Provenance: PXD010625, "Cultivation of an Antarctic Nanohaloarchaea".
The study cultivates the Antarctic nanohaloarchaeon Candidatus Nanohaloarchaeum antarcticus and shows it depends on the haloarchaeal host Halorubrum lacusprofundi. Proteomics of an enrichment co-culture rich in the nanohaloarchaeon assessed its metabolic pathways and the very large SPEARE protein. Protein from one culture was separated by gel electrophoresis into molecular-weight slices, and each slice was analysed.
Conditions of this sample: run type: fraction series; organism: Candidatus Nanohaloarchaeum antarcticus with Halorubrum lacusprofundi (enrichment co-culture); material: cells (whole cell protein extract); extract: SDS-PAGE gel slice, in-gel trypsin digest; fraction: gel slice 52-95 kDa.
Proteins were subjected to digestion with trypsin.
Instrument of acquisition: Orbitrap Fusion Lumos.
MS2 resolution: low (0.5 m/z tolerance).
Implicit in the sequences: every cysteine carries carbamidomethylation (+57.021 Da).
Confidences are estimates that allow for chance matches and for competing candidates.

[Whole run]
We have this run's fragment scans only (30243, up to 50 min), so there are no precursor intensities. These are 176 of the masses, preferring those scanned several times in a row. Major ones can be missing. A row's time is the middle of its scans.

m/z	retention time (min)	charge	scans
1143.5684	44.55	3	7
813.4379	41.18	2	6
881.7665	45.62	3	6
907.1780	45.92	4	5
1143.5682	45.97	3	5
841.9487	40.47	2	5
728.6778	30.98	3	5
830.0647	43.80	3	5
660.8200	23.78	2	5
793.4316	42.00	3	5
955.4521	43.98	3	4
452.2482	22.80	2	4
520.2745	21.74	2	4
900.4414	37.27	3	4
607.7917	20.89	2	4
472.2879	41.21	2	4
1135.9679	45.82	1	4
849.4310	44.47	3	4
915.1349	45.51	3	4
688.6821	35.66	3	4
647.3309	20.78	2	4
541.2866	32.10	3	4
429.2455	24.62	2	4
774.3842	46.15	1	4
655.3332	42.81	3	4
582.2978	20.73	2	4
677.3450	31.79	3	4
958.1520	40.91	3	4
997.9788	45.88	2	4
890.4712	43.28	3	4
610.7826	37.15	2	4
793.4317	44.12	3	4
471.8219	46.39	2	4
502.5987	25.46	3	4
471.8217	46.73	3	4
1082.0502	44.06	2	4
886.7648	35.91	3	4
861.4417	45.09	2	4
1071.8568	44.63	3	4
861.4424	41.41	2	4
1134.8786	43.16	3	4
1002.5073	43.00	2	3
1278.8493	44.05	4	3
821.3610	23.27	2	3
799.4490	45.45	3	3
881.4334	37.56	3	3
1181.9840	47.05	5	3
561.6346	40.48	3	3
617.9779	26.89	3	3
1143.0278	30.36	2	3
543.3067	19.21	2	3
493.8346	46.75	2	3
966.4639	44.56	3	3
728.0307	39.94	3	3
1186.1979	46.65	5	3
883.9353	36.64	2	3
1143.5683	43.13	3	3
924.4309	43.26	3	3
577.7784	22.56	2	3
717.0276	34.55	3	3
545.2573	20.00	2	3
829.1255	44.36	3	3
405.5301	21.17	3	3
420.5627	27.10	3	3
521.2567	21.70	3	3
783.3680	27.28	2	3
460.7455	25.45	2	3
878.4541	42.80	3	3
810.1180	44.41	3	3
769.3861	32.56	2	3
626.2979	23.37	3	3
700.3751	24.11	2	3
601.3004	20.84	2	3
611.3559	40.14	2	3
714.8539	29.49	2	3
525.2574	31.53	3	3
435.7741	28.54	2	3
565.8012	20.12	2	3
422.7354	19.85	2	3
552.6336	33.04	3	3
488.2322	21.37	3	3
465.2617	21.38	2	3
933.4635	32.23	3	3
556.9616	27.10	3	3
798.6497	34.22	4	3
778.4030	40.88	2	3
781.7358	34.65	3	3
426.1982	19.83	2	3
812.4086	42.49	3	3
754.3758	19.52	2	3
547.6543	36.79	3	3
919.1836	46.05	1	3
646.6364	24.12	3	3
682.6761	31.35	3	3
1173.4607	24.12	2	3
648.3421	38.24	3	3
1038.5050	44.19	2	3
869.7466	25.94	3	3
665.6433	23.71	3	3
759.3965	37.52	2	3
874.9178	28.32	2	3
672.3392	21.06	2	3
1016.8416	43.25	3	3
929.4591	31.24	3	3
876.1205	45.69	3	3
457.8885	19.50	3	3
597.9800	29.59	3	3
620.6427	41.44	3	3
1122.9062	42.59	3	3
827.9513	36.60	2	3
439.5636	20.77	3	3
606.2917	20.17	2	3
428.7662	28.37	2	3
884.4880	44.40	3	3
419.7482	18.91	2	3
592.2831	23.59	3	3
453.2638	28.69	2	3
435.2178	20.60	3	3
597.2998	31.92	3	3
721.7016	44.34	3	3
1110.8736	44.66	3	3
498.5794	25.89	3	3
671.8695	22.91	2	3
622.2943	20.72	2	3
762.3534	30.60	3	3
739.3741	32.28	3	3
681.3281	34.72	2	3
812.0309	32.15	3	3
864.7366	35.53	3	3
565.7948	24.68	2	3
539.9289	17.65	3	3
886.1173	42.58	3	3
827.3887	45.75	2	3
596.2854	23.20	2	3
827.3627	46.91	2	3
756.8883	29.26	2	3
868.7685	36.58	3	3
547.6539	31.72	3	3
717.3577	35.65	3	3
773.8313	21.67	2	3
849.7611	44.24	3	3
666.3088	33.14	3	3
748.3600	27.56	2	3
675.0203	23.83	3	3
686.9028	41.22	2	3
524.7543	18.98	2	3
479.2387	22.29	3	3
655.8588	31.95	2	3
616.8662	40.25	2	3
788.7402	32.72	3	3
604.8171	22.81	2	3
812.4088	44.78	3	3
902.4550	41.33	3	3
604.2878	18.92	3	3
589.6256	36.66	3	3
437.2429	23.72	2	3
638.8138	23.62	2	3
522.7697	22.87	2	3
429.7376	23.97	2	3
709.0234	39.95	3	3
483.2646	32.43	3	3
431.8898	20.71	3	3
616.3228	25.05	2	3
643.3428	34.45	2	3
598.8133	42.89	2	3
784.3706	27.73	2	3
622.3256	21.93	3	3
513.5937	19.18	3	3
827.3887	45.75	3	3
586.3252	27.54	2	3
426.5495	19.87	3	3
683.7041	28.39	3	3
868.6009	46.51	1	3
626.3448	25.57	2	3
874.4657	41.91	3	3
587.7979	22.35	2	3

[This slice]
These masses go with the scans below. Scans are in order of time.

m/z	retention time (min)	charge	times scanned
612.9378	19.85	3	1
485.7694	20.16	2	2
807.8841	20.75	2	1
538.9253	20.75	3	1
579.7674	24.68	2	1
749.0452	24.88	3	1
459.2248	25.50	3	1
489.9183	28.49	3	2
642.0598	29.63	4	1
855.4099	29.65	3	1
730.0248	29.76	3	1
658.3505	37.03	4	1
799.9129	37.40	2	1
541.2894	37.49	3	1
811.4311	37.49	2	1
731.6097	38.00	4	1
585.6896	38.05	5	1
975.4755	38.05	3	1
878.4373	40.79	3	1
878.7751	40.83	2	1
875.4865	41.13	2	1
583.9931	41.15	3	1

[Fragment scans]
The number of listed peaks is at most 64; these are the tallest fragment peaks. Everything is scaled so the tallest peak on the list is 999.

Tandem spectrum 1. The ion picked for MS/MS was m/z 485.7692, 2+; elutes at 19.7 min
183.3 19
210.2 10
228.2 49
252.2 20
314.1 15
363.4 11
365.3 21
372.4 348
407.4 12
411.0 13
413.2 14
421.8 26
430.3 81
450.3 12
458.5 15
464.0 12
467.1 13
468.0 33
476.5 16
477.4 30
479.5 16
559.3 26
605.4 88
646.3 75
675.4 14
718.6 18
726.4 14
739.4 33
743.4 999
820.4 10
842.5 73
Annotated peaks:
ion	m/z
y4	430.3
y5 +E	559.3
y6 +S	646.3
y7 +P	743.4
y7^2+	372.4
y8 +V	842.5
y8^2+	421.8
b2 +KV	228.2
Top hit: KVPSEPGTR 0.95

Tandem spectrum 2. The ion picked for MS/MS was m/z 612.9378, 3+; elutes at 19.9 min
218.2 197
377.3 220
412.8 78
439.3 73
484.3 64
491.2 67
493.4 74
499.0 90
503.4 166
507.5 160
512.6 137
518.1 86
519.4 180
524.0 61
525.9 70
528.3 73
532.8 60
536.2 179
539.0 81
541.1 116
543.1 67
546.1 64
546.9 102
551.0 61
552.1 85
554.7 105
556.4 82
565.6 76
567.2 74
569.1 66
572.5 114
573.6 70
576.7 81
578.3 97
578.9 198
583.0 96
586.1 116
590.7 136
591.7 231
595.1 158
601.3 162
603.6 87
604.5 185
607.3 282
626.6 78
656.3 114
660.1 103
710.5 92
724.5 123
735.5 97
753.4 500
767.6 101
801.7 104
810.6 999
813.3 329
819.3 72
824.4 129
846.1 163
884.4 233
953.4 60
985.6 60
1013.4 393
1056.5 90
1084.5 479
Annotated peaks:
ion	m/z
y2 +AK	218.2
y5 +EGD	519.4
y6 +H	656.3
y7 +P	753.4
y7^2+	377.3
y8 +A	824.4
y8^2+	412.8
y9 +E	953.4
y10^2+ +A	512.6
b5	601.3
b7 +PD	813.3
b8 +A	884.4
b9 +E	1013.4
b9^2+	507.5
b10 +A	1084.5
b10^2+	543.1
b12^2+ +PH	660.1
b13^2+ +E	724.5
b15^2+ +GD	810.6
b16^2+ +A	846.1
Top hit: AEERDPDAEAPHEGDAK 0.99

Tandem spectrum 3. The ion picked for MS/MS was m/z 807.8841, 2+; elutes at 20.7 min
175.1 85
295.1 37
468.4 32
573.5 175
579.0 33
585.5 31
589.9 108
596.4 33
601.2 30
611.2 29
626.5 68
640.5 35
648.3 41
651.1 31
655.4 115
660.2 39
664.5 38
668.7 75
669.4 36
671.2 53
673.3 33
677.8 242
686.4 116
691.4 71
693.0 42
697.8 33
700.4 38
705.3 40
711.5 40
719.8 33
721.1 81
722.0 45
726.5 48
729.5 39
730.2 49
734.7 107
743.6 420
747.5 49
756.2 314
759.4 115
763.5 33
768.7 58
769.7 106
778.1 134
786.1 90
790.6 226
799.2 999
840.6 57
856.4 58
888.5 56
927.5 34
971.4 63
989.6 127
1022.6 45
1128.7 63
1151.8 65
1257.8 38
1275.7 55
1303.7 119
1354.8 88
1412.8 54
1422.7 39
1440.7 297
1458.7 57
Annotated peaks:
ion	m/z
y1 +R	175.1
y4 +GVH	468.4
y5 +Q	596.4
y6 +Y	759.4
y7 +E	888.5
y8 +T	989.6
y9^2+ +R	573.5
y11^2+ +PE	686.4
y12^2+ +N	743.6
b7	856.4
b11	1303.7
b12 +H	1440.7
b12^2+	721.1
y8-H2O	971.4
y9-NH3	1128.7
y11-NH3	1354.8
y12-H2O^2+	734.7
b12-H2O	1422.7
a11	1275.7
a12	1412.8
precursor-H2O^2+	799.2
Top hit: ENPERTEYQGVHR 0.99

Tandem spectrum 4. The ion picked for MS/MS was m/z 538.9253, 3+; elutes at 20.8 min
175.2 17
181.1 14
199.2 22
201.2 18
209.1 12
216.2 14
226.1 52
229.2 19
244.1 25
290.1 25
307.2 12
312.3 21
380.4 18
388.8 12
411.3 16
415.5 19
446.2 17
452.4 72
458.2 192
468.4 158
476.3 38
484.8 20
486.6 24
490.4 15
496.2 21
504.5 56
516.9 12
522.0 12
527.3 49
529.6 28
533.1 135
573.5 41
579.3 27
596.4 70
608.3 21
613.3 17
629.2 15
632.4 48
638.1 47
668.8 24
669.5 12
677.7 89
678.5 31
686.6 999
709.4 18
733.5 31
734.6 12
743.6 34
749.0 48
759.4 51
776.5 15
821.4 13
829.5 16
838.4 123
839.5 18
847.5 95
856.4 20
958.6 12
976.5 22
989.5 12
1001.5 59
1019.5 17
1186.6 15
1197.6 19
The same neutral mass as scan 3, at another charge and at about the same time. Recurring here: scan 3's b7, y4, y5, y6, y9^2+, y11^2+ and y12^2+.
Annotated peaks:
ion	m/z
y2 +HR	312.3
y4 +GV	468.4
y5 +Q	596.4
y6 +Y	759.4
y9^2+ +RTE	573.5
y10^2+ +E	638.1
y11^2+ +P	686.6
y11^3+	458.2
y12^2+ +N	743.6
y12^3+	496.2
b2 +EN	244.1
b7	856.4
y5-NH3	579.3
y11-H2O^2+	677.7
b2-H2O	226.1
b5-H2O	608.3
b7-H2O	838.4
b8-H2O	1001.5
precursor-H2O^3+	533.1
b7-H2O iso1	839.5
Top hit: ENPERTEYQGVHR 0.99

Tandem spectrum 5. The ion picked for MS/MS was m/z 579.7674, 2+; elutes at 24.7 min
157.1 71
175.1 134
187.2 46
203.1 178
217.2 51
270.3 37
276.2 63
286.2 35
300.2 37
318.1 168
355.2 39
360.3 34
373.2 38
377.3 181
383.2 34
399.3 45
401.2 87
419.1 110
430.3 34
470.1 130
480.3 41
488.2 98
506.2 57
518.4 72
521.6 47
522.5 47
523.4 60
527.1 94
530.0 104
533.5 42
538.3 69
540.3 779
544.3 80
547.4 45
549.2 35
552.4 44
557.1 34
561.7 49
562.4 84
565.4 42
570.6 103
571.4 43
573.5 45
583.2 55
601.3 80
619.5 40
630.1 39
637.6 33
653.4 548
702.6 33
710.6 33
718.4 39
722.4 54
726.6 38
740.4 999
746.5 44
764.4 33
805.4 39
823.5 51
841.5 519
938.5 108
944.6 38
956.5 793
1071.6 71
Annotated peaks:
ion	m/z
y2 +TR	276.2
y3 +T	377.3
y4 +Y	540.3
y5 +L	653.4
y6 +S	740.4
y7 +T	841.5
y8 +D	956.5
y9 +D	1071.6
b2 +SD	203.1
b3 +D	318.1
b4 +T	419.1
b5 +S	506.2
y1-H2O	157.1
y3-NH3	360.3
y6-H2O	722.4
y7-H2O	823.5
y8-H2O	938.5
y8-H2O^2+	470.1
b3-H2O	300.2
b4-H2O	401.2
b5-H2O	488.2
b6-H2O	601.3
b7-H2O	764.4
y1 or a2	175.1
precursor-H2O^2+	570.6
Top hit: SDDTSLYTTR 0.99

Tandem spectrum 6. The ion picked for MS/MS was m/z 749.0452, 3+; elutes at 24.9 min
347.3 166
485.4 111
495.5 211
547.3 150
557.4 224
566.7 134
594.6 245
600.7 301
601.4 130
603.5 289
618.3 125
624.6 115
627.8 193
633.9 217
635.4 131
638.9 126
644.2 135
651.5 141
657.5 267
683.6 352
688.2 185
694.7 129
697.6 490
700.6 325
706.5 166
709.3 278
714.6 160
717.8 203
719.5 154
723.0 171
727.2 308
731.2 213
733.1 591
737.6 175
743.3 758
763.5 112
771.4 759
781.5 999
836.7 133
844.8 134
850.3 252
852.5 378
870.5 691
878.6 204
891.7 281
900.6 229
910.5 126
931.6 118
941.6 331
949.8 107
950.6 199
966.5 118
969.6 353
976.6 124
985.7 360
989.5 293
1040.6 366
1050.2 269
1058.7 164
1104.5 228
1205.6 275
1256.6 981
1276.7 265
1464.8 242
Annotated peaks:
ion	m/z
y3 +AEK	347.3
y5 +TV	547.3
y7 +PH	781.5
y8 +A	852.5
y9 +H	989.5
y9^2+	495.5
y10 +D	1104.5
y11 +T	1205.6
y11^2+	603.5
y12 +A	1276.7
y12^2+	638.9
b5	557.4
b7 +VD	771.4
b8 +V	870.5
b9 +V	969.6
b9^2+	485.4
b10 +A	1040.6
b12 +TD	1256.6
b13^2+ +H	697.6
b14 +A	1464.8
b14^2+	733.1
b16^2+ +PH	850.3
b17^2+ +T	900.6
b17^3+	600.7
b18^3+ +V	633.9
b19^2+ +A	985.7
b20^2+ +E	1050.2
b20^3+	700.6
y7-H2O	763.5
b19-H2O^2+	976.6
precursor-H2O^3+	743.3
Top hit: LRDGDVDVVATDHAPHTVAEK 0.99

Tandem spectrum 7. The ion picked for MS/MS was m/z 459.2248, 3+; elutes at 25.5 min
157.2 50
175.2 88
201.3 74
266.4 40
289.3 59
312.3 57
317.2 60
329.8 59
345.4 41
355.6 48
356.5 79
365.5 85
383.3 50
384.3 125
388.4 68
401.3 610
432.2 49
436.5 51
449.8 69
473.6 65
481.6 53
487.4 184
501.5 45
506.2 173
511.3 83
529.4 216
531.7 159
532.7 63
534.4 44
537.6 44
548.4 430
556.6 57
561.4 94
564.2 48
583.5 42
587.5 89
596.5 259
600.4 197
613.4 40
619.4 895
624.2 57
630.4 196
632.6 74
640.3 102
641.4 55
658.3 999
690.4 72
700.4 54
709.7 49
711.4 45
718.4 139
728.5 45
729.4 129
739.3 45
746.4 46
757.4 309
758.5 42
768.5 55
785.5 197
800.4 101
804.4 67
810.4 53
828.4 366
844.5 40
Annotated peaks:
ion	m/z
y1 +R	175.2
y3 +PE	401.3
y4 +F	548.4
y5 +A	619.4
y6 +V	718.4
b4	529.4
b5 +E	658.3
b5^2+	329.8
b6 +V	757.4
b7 +A	828.4
y1-H2O	157.2
b4-H2O	511.3
b5-H2O	640.3
b3-NH3 or y3-NH3	384.3
b6 iso1	758.5
Top hit: ERDQEVAFPER 0.99

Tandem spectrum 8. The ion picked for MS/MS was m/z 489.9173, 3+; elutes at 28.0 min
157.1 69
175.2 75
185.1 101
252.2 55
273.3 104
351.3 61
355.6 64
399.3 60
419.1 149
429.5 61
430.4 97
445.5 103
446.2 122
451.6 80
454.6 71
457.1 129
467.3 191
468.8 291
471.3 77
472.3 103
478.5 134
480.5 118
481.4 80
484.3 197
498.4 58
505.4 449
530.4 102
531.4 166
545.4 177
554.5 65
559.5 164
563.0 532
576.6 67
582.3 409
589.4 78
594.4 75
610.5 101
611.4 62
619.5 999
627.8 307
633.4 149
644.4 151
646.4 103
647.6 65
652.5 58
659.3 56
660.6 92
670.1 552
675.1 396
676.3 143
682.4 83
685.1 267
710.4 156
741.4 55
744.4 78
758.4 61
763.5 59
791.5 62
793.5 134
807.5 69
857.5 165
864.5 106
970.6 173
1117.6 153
Annotated peaks:
ion	m/z
y1 +R	175.2
y3 +YE	467.3
y4 +D	582.3
y5 +K	710.4
y5^2+	355.6
y6 +F	857.5
y6^2+	429.5
y7 +L	970.6
y8 +F	1117.6
y8^2+	559.5
y9^2+ +H	627.8
y9^3+	419.1
y10^2+ +N	685.1
y10^3+	457.1
b3 +VNH	351.3
b4 +F	498.4
b5 +L	611.4
b6 +F	758.4
b10^2+	647.6
y1-H2O	157.1
b5-NH3	594.4
b6-NH3	741.4
precursor-H2O^3+	484.3
Top hit: VNHFLFKDYER 0.99

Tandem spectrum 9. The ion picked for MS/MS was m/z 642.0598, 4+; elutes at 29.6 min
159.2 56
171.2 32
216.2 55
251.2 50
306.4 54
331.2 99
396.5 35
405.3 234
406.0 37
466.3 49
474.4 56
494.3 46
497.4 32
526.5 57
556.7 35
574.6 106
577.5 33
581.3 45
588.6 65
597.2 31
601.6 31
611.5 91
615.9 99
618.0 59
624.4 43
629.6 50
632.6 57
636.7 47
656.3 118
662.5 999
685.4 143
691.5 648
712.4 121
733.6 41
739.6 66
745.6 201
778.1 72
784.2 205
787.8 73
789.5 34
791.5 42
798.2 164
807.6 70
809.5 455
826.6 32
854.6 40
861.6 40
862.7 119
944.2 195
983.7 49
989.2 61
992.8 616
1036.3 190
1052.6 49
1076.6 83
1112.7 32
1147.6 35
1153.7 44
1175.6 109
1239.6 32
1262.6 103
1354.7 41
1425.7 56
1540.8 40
Annotated peaks:
ion	m/z
y4	474.4
y5 +H	611.5
y5^2+	306.4
y6 +T	712.4
y7 +P	809.5
y7^2+	405.3
y9 +GW	1052.6
y10 +T	1153.7
y10^2+	577.5
y12^2+ +EV	691.5
y14^2+ +GR	798.2
y15^2+ +E	862.7
y16^2+ +Y	944.2
y17^2+ +P	992.8
y17^3+	662.5
y18^2+ +S	1036.3
y19^3+ +Y	745.6
y20^3+ +D	784.2
y21^3+ +A	807.6
y22^3+ +G	826.6
b3 +SGA	216.2
b4 +D	331.2
b5 +Y	494.3
b6 +S	581.3
y7-H2O	791.5
y11-H2O^2+	618.0
a5	466.3
y17-H2O^3+ or b12^2+	656.3
imm W	159.2
Top hit: SGADYSPYEGREVTGWPTHTVVR picked at isotope +1 0.99

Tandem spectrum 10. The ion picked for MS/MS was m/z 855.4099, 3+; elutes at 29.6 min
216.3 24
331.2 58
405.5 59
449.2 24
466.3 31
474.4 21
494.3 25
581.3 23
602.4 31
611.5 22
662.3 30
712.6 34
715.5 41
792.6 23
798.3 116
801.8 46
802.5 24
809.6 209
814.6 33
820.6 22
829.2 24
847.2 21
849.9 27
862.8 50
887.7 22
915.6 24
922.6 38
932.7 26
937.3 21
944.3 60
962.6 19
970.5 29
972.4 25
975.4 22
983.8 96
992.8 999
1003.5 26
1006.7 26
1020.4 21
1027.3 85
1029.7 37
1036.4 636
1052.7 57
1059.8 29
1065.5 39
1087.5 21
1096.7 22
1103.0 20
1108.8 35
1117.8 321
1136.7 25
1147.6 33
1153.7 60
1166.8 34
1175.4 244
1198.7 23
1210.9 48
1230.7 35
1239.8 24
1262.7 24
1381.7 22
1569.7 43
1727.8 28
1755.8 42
Annotated peaks:
ion	m/z
y4	474.4
y5 +H	611.5
y7 +PT	809.6
y7^2+	405.5
y9 +GW	1052.7
y10 +T	1153.7
y12 +EV	1381.7
y14^2+ +GR	798.3
y17^2+ +PYE	992.8
y18^2+ +S	1036.4
y19^2+ +Y	1117.8
y20^2+ +D	1175.4
y21^2+ +A	1210.9
b3 +SGA	216.3
b4 +D	331.2
b5 +Y	494.3
b6 +S	581.3
b9 +PYE	970.5
b15	1569.7
b16 +W	1755.8
b20^2+	1096.7
y7-NH3	792.6
y10-NH3	1136.7
y17-H2O^2+	983.8
y19-H2O^2+	1108.8
a5	466.3
b10 or y18-H2O^2+	1027.3
Top hit: SGADYSPYEGREVTGWPTHTVVR 0.99

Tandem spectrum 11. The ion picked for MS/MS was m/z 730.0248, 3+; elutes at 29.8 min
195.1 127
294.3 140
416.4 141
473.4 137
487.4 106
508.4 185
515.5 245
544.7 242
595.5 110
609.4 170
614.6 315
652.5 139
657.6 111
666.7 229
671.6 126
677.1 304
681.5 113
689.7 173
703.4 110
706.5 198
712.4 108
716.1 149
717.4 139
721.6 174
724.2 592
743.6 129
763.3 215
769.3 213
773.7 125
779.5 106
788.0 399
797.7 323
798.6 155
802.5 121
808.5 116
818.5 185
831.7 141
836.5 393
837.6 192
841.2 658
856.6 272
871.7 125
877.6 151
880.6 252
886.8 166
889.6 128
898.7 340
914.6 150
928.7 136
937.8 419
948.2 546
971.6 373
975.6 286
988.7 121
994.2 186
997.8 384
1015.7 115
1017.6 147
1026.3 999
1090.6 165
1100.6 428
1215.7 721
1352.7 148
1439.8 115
Annotated peaks:
ion	m/z
y4	416.4
y5 +V	515.5
y6 +V	614.6
y8 +EL	856.6
y9 +D	971.6
y10 +E	1100.6
y11 +D	1215.7
y12 +H	1352.7
y12^2+	677.1
y13 +S	1439.8
y14^2+ +P	769.3
y15^2+ +G	797.7
y16^2+ +S	841.2
y17^2+ +D	898.7
y18^2+ +V	948.2
y19^2+ +V	997.8
y20^2+ +G	1026.3
b2 +HG	195.1
b3 +V	294.3
b5 +VD	508.4
b6 +S	595.5
b7 +G	652.5
b9 +PS	836.5
b10^2+ +H	487.4
b11^2+ +D	544.7
b12^2+ +E	609.4
b13^2+ +D	666.7
b15^2+ +EL	788.0
y17-H2O^2+	889.6
y19-H2O^2+	988.7
b9-H2O	818.5
precursor-H2O^3+	724.2
Top hit: HGVVDSGPSHDEDELVVAVAR 0.99

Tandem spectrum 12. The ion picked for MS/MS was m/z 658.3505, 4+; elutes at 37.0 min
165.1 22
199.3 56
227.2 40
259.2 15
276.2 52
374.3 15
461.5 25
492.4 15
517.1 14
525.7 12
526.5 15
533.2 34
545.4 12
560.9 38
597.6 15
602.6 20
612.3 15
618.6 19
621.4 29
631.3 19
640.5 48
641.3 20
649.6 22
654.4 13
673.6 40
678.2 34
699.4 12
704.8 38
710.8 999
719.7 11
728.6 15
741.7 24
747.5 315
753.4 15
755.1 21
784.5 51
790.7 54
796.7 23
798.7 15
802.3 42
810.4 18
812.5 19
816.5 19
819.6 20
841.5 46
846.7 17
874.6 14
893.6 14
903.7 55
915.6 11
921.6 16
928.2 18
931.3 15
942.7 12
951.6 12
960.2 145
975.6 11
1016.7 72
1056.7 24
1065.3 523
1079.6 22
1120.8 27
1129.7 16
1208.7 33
Annotated peaks:
ion	m/z
y5	621.4
y6 +Y	784.5
y16^2+	960.2
y16^3+	640.5
y17^2+ +I	1016.7
y17^3+	678.2
y18^2+ +P	1065.3
y18^3+	710.8
y20^3+ +FQ	802.3
b2 +LL	227.2
b10	1208.7
a2	199.3
y19-H2O^3+ or y19-NH3^3+	747.5
Top hit: LLFQPIINLRGEGEEHYEAFVR 0.98

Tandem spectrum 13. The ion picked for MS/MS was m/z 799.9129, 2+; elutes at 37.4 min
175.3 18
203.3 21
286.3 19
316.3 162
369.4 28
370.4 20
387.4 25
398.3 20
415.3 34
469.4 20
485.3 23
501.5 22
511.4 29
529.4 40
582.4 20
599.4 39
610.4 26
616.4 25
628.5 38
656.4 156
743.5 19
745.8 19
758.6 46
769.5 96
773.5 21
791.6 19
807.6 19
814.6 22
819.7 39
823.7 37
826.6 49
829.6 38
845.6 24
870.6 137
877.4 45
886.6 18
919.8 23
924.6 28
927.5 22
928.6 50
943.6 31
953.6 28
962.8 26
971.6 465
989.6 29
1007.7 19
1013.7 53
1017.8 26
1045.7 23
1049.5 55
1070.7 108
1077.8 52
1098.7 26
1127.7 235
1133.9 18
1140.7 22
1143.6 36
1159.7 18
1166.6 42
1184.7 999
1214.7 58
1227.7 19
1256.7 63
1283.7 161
Annotated peaks:
ion	m/z
y3 +YFR	485.3
y4 +N	599.4
y5 +G	656.4
y6 +I	769.5
y7 +T	870.6
y8 +T	971.6
y9 +V	1070.7
y10 +G	1127.7
y11 +G	1184.7
y12 +V	1283.7
b2 +SD	203.3
b3 +L	316.3
b4 +V	415.3
b6 +GG	529.4
b7 +V	628.5
b10 +TTI	943.6
y4-NH3	582.4
y8-H2O	953.6
y11-H2O	1166.6
b6-H2O	511.4
b7-H2O	610.4
a4	387.4
a6	501.5
Top hit: SDLVGGVTTIGNYFR 0.99

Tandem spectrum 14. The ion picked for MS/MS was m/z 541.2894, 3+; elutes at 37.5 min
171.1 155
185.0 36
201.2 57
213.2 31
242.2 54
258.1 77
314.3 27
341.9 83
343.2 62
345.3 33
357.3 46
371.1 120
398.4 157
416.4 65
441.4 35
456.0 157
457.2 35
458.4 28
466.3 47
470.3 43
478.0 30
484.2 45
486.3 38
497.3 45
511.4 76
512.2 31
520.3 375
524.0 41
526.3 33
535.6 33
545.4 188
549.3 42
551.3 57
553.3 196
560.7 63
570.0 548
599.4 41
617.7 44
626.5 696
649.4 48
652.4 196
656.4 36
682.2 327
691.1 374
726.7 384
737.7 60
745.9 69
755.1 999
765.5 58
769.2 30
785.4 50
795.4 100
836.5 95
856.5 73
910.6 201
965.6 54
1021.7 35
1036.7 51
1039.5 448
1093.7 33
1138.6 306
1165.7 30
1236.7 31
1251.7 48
Annotated peaks:
ion	m/z
y3 +LGR	345.3
y4 +A	416.4
y5 +E	545.4
y6 +H	682.2
y6^2+	341.9
y7 +L	795.4
y8 +D	910.6
y8^2+	456.0
y9 +E	1039.5
y9^2+	520.3
y10 +V	1138.6
y10^2+	570.0
y11 +L	1251.7
y11^2+	626.5
y12^2+ +E	691.1
y13^2+ +A	726.7
y14^2+ +G	755.1
b2 +LG	171.1
b3 +A	242.2
b4 +E	371.1
b5 +L	484.2
b5-H2O	466.3
y7^2+ or y4-H2O	398.4
Top hit: LGAELVEDLHEALGR 0.99

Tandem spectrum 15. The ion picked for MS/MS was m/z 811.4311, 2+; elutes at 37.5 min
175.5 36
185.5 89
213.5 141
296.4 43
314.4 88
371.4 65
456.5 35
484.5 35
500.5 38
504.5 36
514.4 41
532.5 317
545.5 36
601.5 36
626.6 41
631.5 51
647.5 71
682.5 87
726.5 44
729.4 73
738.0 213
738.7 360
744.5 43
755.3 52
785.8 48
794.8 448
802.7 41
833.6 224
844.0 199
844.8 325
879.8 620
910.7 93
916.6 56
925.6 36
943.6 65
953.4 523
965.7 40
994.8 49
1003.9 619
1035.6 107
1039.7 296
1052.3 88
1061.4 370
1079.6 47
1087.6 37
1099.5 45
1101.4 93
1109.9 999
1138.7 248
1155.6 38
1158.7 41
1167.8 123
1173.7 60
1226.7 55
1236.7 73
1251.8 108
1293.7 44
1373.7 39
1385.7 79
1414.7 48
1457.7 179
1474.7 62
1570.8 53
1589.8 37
The same neutral mass as scan 14, at another charge and at about the same time. Shared peaks include scan 14's y5, y6, y8, y9, y10, y11, y11^2+ and y13^2+.
Annotated peaks:
ion	m/z
y5	545.5
y6 +H	682.5
y8 +DL	910.7
y9 +E	1039.7
y10 +V	1138.7
y11 +L	1251.8
y11^2+	626.6
y13^2+ +AE	726.5
b4	371.4
b5 +L	484.5
precursor-H2O^2+	802.7
Top hit: LGAELVEDLHEALGR 0.90

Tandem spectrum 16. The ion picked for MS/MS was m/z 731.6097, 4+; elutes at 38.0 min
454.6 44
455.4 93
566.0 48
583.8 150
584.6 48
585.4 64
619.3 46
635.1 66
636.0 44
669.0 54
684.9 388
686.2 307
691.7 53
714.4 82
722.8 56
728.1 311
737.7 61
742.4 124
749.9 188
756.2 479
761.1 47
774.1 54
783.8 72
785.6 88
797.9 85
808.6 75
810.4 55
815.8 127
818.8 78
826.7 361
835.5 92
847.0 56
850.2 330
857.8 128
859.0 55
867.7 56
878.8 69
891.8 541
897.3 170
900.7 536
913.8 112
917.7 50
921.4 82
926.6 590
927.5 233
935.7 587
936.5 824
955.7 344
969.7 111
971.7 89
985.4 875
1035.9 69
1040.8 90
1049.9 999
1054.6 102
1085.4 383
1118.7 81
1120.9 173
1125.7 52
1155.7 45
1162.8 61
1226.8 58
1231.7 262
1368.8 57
Annotated peaks:
ion	m/z
y4	454.6
y8	826.7
y9 +E	955.7
y10 +V	1054.6
y11 +A	1125.7
y16^2+	847.0
y22^3+	797.9
y23^3+ +I	835.5
b10	1118.7
b11 +L	1231.7
b12 +H	1368.8
b17^2+	935.7
b18^2+ +V	985.4
b19^2+ +E	1049.9
b20^2+ +A	1085.4
b21^2+ +A	1120.9
y7-H2O	737.7
y8-H2O	808.6
b19-H2O^2+	1040.8
Top hit: AYDAIVEREALHEAETAVEAATEAHAR 0.99

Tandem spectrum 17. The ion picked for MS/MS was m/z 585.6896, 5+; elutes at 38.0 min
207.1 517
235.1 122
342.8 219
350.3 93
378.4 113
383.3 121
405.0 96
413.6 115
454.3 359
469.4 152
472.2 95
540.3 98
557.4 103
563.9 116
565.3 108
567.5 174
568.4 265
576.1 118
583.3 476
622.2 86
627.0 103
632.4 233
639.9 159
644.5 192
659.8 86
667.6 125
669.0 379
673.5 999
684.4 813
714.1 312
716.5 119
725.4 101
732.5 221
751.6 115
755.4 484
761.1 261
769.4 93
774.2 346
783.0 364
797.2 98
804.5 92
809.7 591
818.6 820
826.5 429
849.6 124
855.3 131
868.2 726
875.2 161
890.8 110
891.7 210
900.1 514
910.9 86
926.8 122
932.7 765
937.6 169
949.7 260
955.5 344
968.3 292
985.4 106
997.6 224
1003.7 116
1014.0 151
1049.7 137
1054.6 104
Annotated peaks:
ion	m/z
y3 +HAR	383.3
y4 +A	454.3
y5 +E	583.3
y6 +T	684.4
y6^2+	342.8
y7 +A	755.4
y7^2+	378.4
y8 +A	826.5
y9 +E	955.5
y10 +V	1054.6
y14^2+	714.1
y19^2+	1003.7
b2 +AY	235.1
b3 +D	350.3
b15^2+	849.6
b16^2+ +T	900.1
b19^2+ +AVE	1049.7
a2	207.1
y5-H2O or y16^3+	565.3
Top hit: AYDAIVEREALHEAETAVEAATEAHAR picked at isotope +1 0.99

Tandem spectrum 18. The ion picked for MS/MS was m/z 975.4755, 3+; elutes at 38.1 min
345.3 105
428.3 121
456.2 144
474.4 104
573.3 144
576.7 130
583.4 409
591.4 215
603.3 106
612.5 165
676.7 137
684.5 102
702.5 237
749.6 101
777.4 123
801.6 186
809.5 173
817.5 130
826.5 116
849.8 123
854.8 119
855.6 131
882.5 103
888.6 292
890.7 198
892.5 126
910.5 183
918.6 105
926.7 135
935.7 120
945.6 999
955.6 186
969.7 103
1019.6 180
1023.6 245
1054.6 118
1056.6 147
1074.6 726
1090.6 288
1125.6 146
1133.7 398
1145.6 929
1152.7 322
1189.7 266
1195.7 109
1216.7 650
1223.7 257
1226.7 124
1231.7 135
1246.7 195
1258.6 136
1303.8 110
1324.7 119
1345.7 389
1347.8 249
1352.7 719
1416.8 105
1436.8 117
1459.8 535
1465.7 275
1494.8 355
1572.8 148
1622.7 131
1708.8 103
Annotated peaks:
ion	m/z
y5	583.4
y6 +T	684.5
y8 +AA	826.5
y9 +E	955.6
y10 +V	1054.6
y11 +A	1125.6
y22^2+	1195.7
b8	918.6
b11 +EAL	1231.7
b13^2+ +HE	749.6
b15^2+ +AE	849.8
b17^2+ +TA	935.7
y8-NH3	809.5
b17-H2O^2+	926.7
y12 or b23-H2O^2+	1226.7
Top hit: AYDAIVEREALHEAETAVEAATEAHAR picked at isotope +1 0.90

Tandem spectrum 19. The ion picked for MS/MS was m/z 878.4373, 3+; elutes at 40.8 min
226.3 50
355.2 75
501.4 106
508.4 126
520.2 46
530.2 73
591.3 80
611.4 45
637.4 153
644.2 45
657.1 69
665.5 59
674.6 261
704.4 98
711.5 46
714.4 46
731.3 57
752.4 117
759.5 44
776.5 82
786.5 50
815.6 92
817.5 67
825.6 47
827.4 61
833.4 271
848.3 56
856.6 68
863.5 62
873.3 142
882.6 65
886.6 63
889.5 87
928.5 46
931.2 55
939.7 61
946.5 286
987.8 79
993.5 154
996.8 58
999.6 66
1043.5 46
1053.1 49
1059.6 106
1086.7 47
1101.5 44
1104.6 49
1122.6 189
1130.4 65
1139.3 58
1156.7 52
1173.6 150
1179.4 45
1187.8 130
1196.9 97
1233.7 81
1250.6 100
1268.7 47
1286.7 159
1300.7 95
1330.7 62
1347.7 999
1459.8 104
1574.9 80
Annotated peaks:
ion	m/z
y4	508.4
y5 +E	637.4
y6 +D	752.4
y8 +LQ	993.5
y9 +E	1122.6
y10 +Q	1250.6
y11 +P	1347.7
y11^2+	674.6
y13 +NL	1574.9
b4	520.2
b5 +A	591.3
b6 +I	704.4
b7 +E	833.4
b8 +I	946.5
b9 +I	1059.6
b10 +N	1173.6
b11 +L	1286.7
y7-NH3	863.5
y9-H2O	1104.6
y10-NH3	1233.7
y11-NH3	1330.7
y11-H2O^2+	665.5
b8-H2O	928.5
b10-NH3	1156.7
b11-H2O	1268.7
Top hit: CPFDAIEIINLPQELQDEPVHR 0.98

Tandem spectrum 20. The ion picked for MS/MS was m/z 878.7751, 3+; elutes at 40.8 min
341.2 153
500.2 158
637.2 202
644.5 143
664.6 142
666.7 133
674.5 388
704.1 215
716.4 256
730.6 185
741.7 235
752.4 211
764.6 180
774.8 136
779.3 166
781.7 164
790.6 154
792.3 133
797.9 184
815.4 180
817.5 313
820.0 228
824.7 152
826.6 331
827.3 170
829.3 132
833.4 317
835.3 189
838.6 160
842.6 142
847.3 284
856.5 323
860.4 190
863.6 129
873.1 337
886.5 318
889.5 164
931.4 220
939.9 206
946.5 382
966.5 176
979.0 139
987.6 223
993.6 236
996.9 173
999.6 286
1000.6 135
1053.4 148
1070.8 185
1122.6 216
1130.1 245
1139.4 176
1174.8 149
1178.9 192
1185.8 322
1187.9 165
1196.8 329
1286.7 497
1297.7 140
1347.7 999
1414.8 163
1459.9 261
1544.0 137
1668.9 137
Annotated peaks:
ion	m/z
y6	752.4
y8 +LQ	993.6
y9 +E	1122.6
y11 +PQ	1347.7
y11^2+	674.5
b7	833.4
b8 +I	946.5
b11 +INL	1286.7
b7-H2O	815.4
Top hit: CPFDAIEIINLPQELQDEPVHR picked at isotope +1 0.90

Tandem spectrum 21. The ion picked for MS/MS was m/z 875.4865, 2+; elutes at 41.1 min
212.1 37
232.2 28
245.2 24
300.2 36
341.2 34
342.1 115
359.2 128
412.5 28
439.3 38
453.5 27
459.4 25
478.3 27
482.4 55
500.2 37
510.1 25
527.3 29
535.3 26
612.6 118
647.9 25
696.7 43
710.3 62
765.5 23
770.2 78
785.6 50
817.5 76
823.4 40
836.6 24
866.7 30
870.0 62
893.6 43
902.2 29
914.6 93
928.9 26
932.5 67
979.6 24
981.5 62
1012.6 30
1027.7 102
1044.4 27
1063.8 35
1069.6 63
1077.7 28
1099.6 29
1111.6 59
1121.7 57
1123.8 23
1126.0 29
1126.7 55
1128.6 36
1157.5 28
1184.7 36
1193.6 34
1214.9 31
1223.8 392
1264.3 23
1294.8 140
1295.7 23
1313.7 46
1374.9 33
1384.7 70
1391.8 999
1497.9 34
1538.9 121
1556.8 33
Annotated peaks:
ion	m/z
y2 +GR	232.2
y4 +LN	459.4
y7 +NLV	785.6
y8 +E	914.6
y9 +L	1027.7
y10 +V	1126.7
y11 +P	1223.8
y11^2+	612.6
y12 +A	1294.8
y12^2+	647.9
y13 +P	1391.8
y14 +F	1538.9
b2 +NP	212.1
b3 +F	359.2
b5 +PA	527.3
b8 +PVL	836.6
y13-NH3	1374.9
b3-H2O	341.2
b3-NH3	342.1
b4-NH3	439.3
precursor-H2O^2+	866.7
y12 iso1	1295.7
Top hit: NPFPAPVLENLVLNGR 0.99

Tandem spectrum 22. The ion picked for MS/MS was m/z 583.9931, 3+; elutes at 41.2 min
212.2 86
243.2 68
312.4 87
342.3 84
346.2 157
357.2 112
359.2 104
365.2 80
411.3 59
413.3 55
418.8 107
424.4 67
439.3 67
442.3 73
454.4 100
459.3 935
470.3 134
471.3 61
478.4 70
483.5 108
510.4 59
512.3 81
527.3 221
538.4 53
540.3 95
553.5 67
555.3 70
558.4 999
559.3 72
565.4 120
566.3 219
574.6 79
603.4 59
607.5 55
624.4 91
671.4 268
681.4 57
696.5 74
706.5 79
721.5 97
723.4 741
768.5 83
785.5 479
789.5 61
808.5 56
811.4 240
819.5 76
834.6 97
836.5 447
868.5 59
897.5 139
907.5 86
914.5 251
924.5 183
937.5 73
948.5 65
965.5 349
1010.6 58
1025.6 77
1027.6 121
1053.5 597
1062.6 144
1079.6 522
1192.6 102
The same neutral mass as scan 21, at another charge and at about the same time. Recurring here: scan 21's b2, b3, b5, b8, y4, y7, y8 and y9.
Annotated peaks:
ion	m/z
y3 +NGR	346.2
y4 +L	459.3
y5 +V	558.4
y6 +L	671.4
y7 +N	785.5
y8 +E	914.5
y9 +L	1027.6
y13^2+	696.5
b2 +NP	212.2
b3 +F	359.2
b5 +PA	527.3
b6 +P	624.4
b7 +V	723.4
b8 +L	836.5
b8^2+	418.8
b9 +E	965.5
b9^2+	483.5
b10 +N	1079.6
b11 +L	1192.6
y4-NH3	442.3
y7-NH3	768.5
y8-NH3	897.5
y9-NH3	1010.6
y11-H2O^2+	603.4
b4-NH3	439.3
b5-NH3	510.4
b7-NH3	706.5
b8-NH3	819.5
b9-NH3	948.5
b10-NH3	1062.6
b10^2+ or y5-H2O	540.3
y5 iso1	559.3
Top hit: NPFPAPVLENLVLNGR 0.99

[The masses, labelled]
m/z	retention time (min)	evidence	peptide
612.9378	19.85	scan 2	AEERDPDAEAPHEGDAK
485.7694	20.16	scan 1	KVPSEPGTR
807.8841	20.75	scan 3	ENPERTEYQGVHR
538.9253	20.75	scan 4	ENPERTEYQGVHR
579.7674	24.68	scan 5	SDDTSLYTTR
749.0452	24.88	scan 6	LRDGDVDVVATDHAPHTVAEK
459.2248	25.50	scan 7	ERDQEVAFPER
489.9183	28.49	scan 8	VNHFLFKDYER
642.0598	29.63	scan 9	SGADYSPYEGREVTGWPTHTVVR picked at isotope +1
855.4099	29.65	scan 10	SGADYSPYEGREVTGWPTHTVVR
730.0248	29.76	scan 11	HGVVDSGPSHDEDELVVAVAR
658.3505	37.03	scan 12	LLFQPIINLRGEGEEHYEAFVR
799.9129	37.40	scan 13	SDLVGGVTTIGNYFR
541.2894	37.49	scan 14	LGAELVEDLHEALGR
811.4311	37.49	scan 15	LGAELVEDLHEALGR
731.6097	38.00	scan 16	AYDAIVEREALHEAETAVEAATEAHAR
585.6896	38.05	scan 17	AYDAIVEREALHEAETAVEAATEAHAR picked at isotope +1
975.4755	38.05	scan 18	AYDAIVEREALHEAETAVEAATEAHAR picked at isotope +1
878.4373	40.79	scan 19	CPFDAIEIINLPQELQDEPVHR
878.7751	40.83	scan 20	CPFDAIEIINLPQELQDEPVHR picked at isotope +1
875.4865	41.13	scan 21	NPFPAPVLENLVLNGR
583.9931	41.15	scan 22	NPFPAPVLENLVLNGR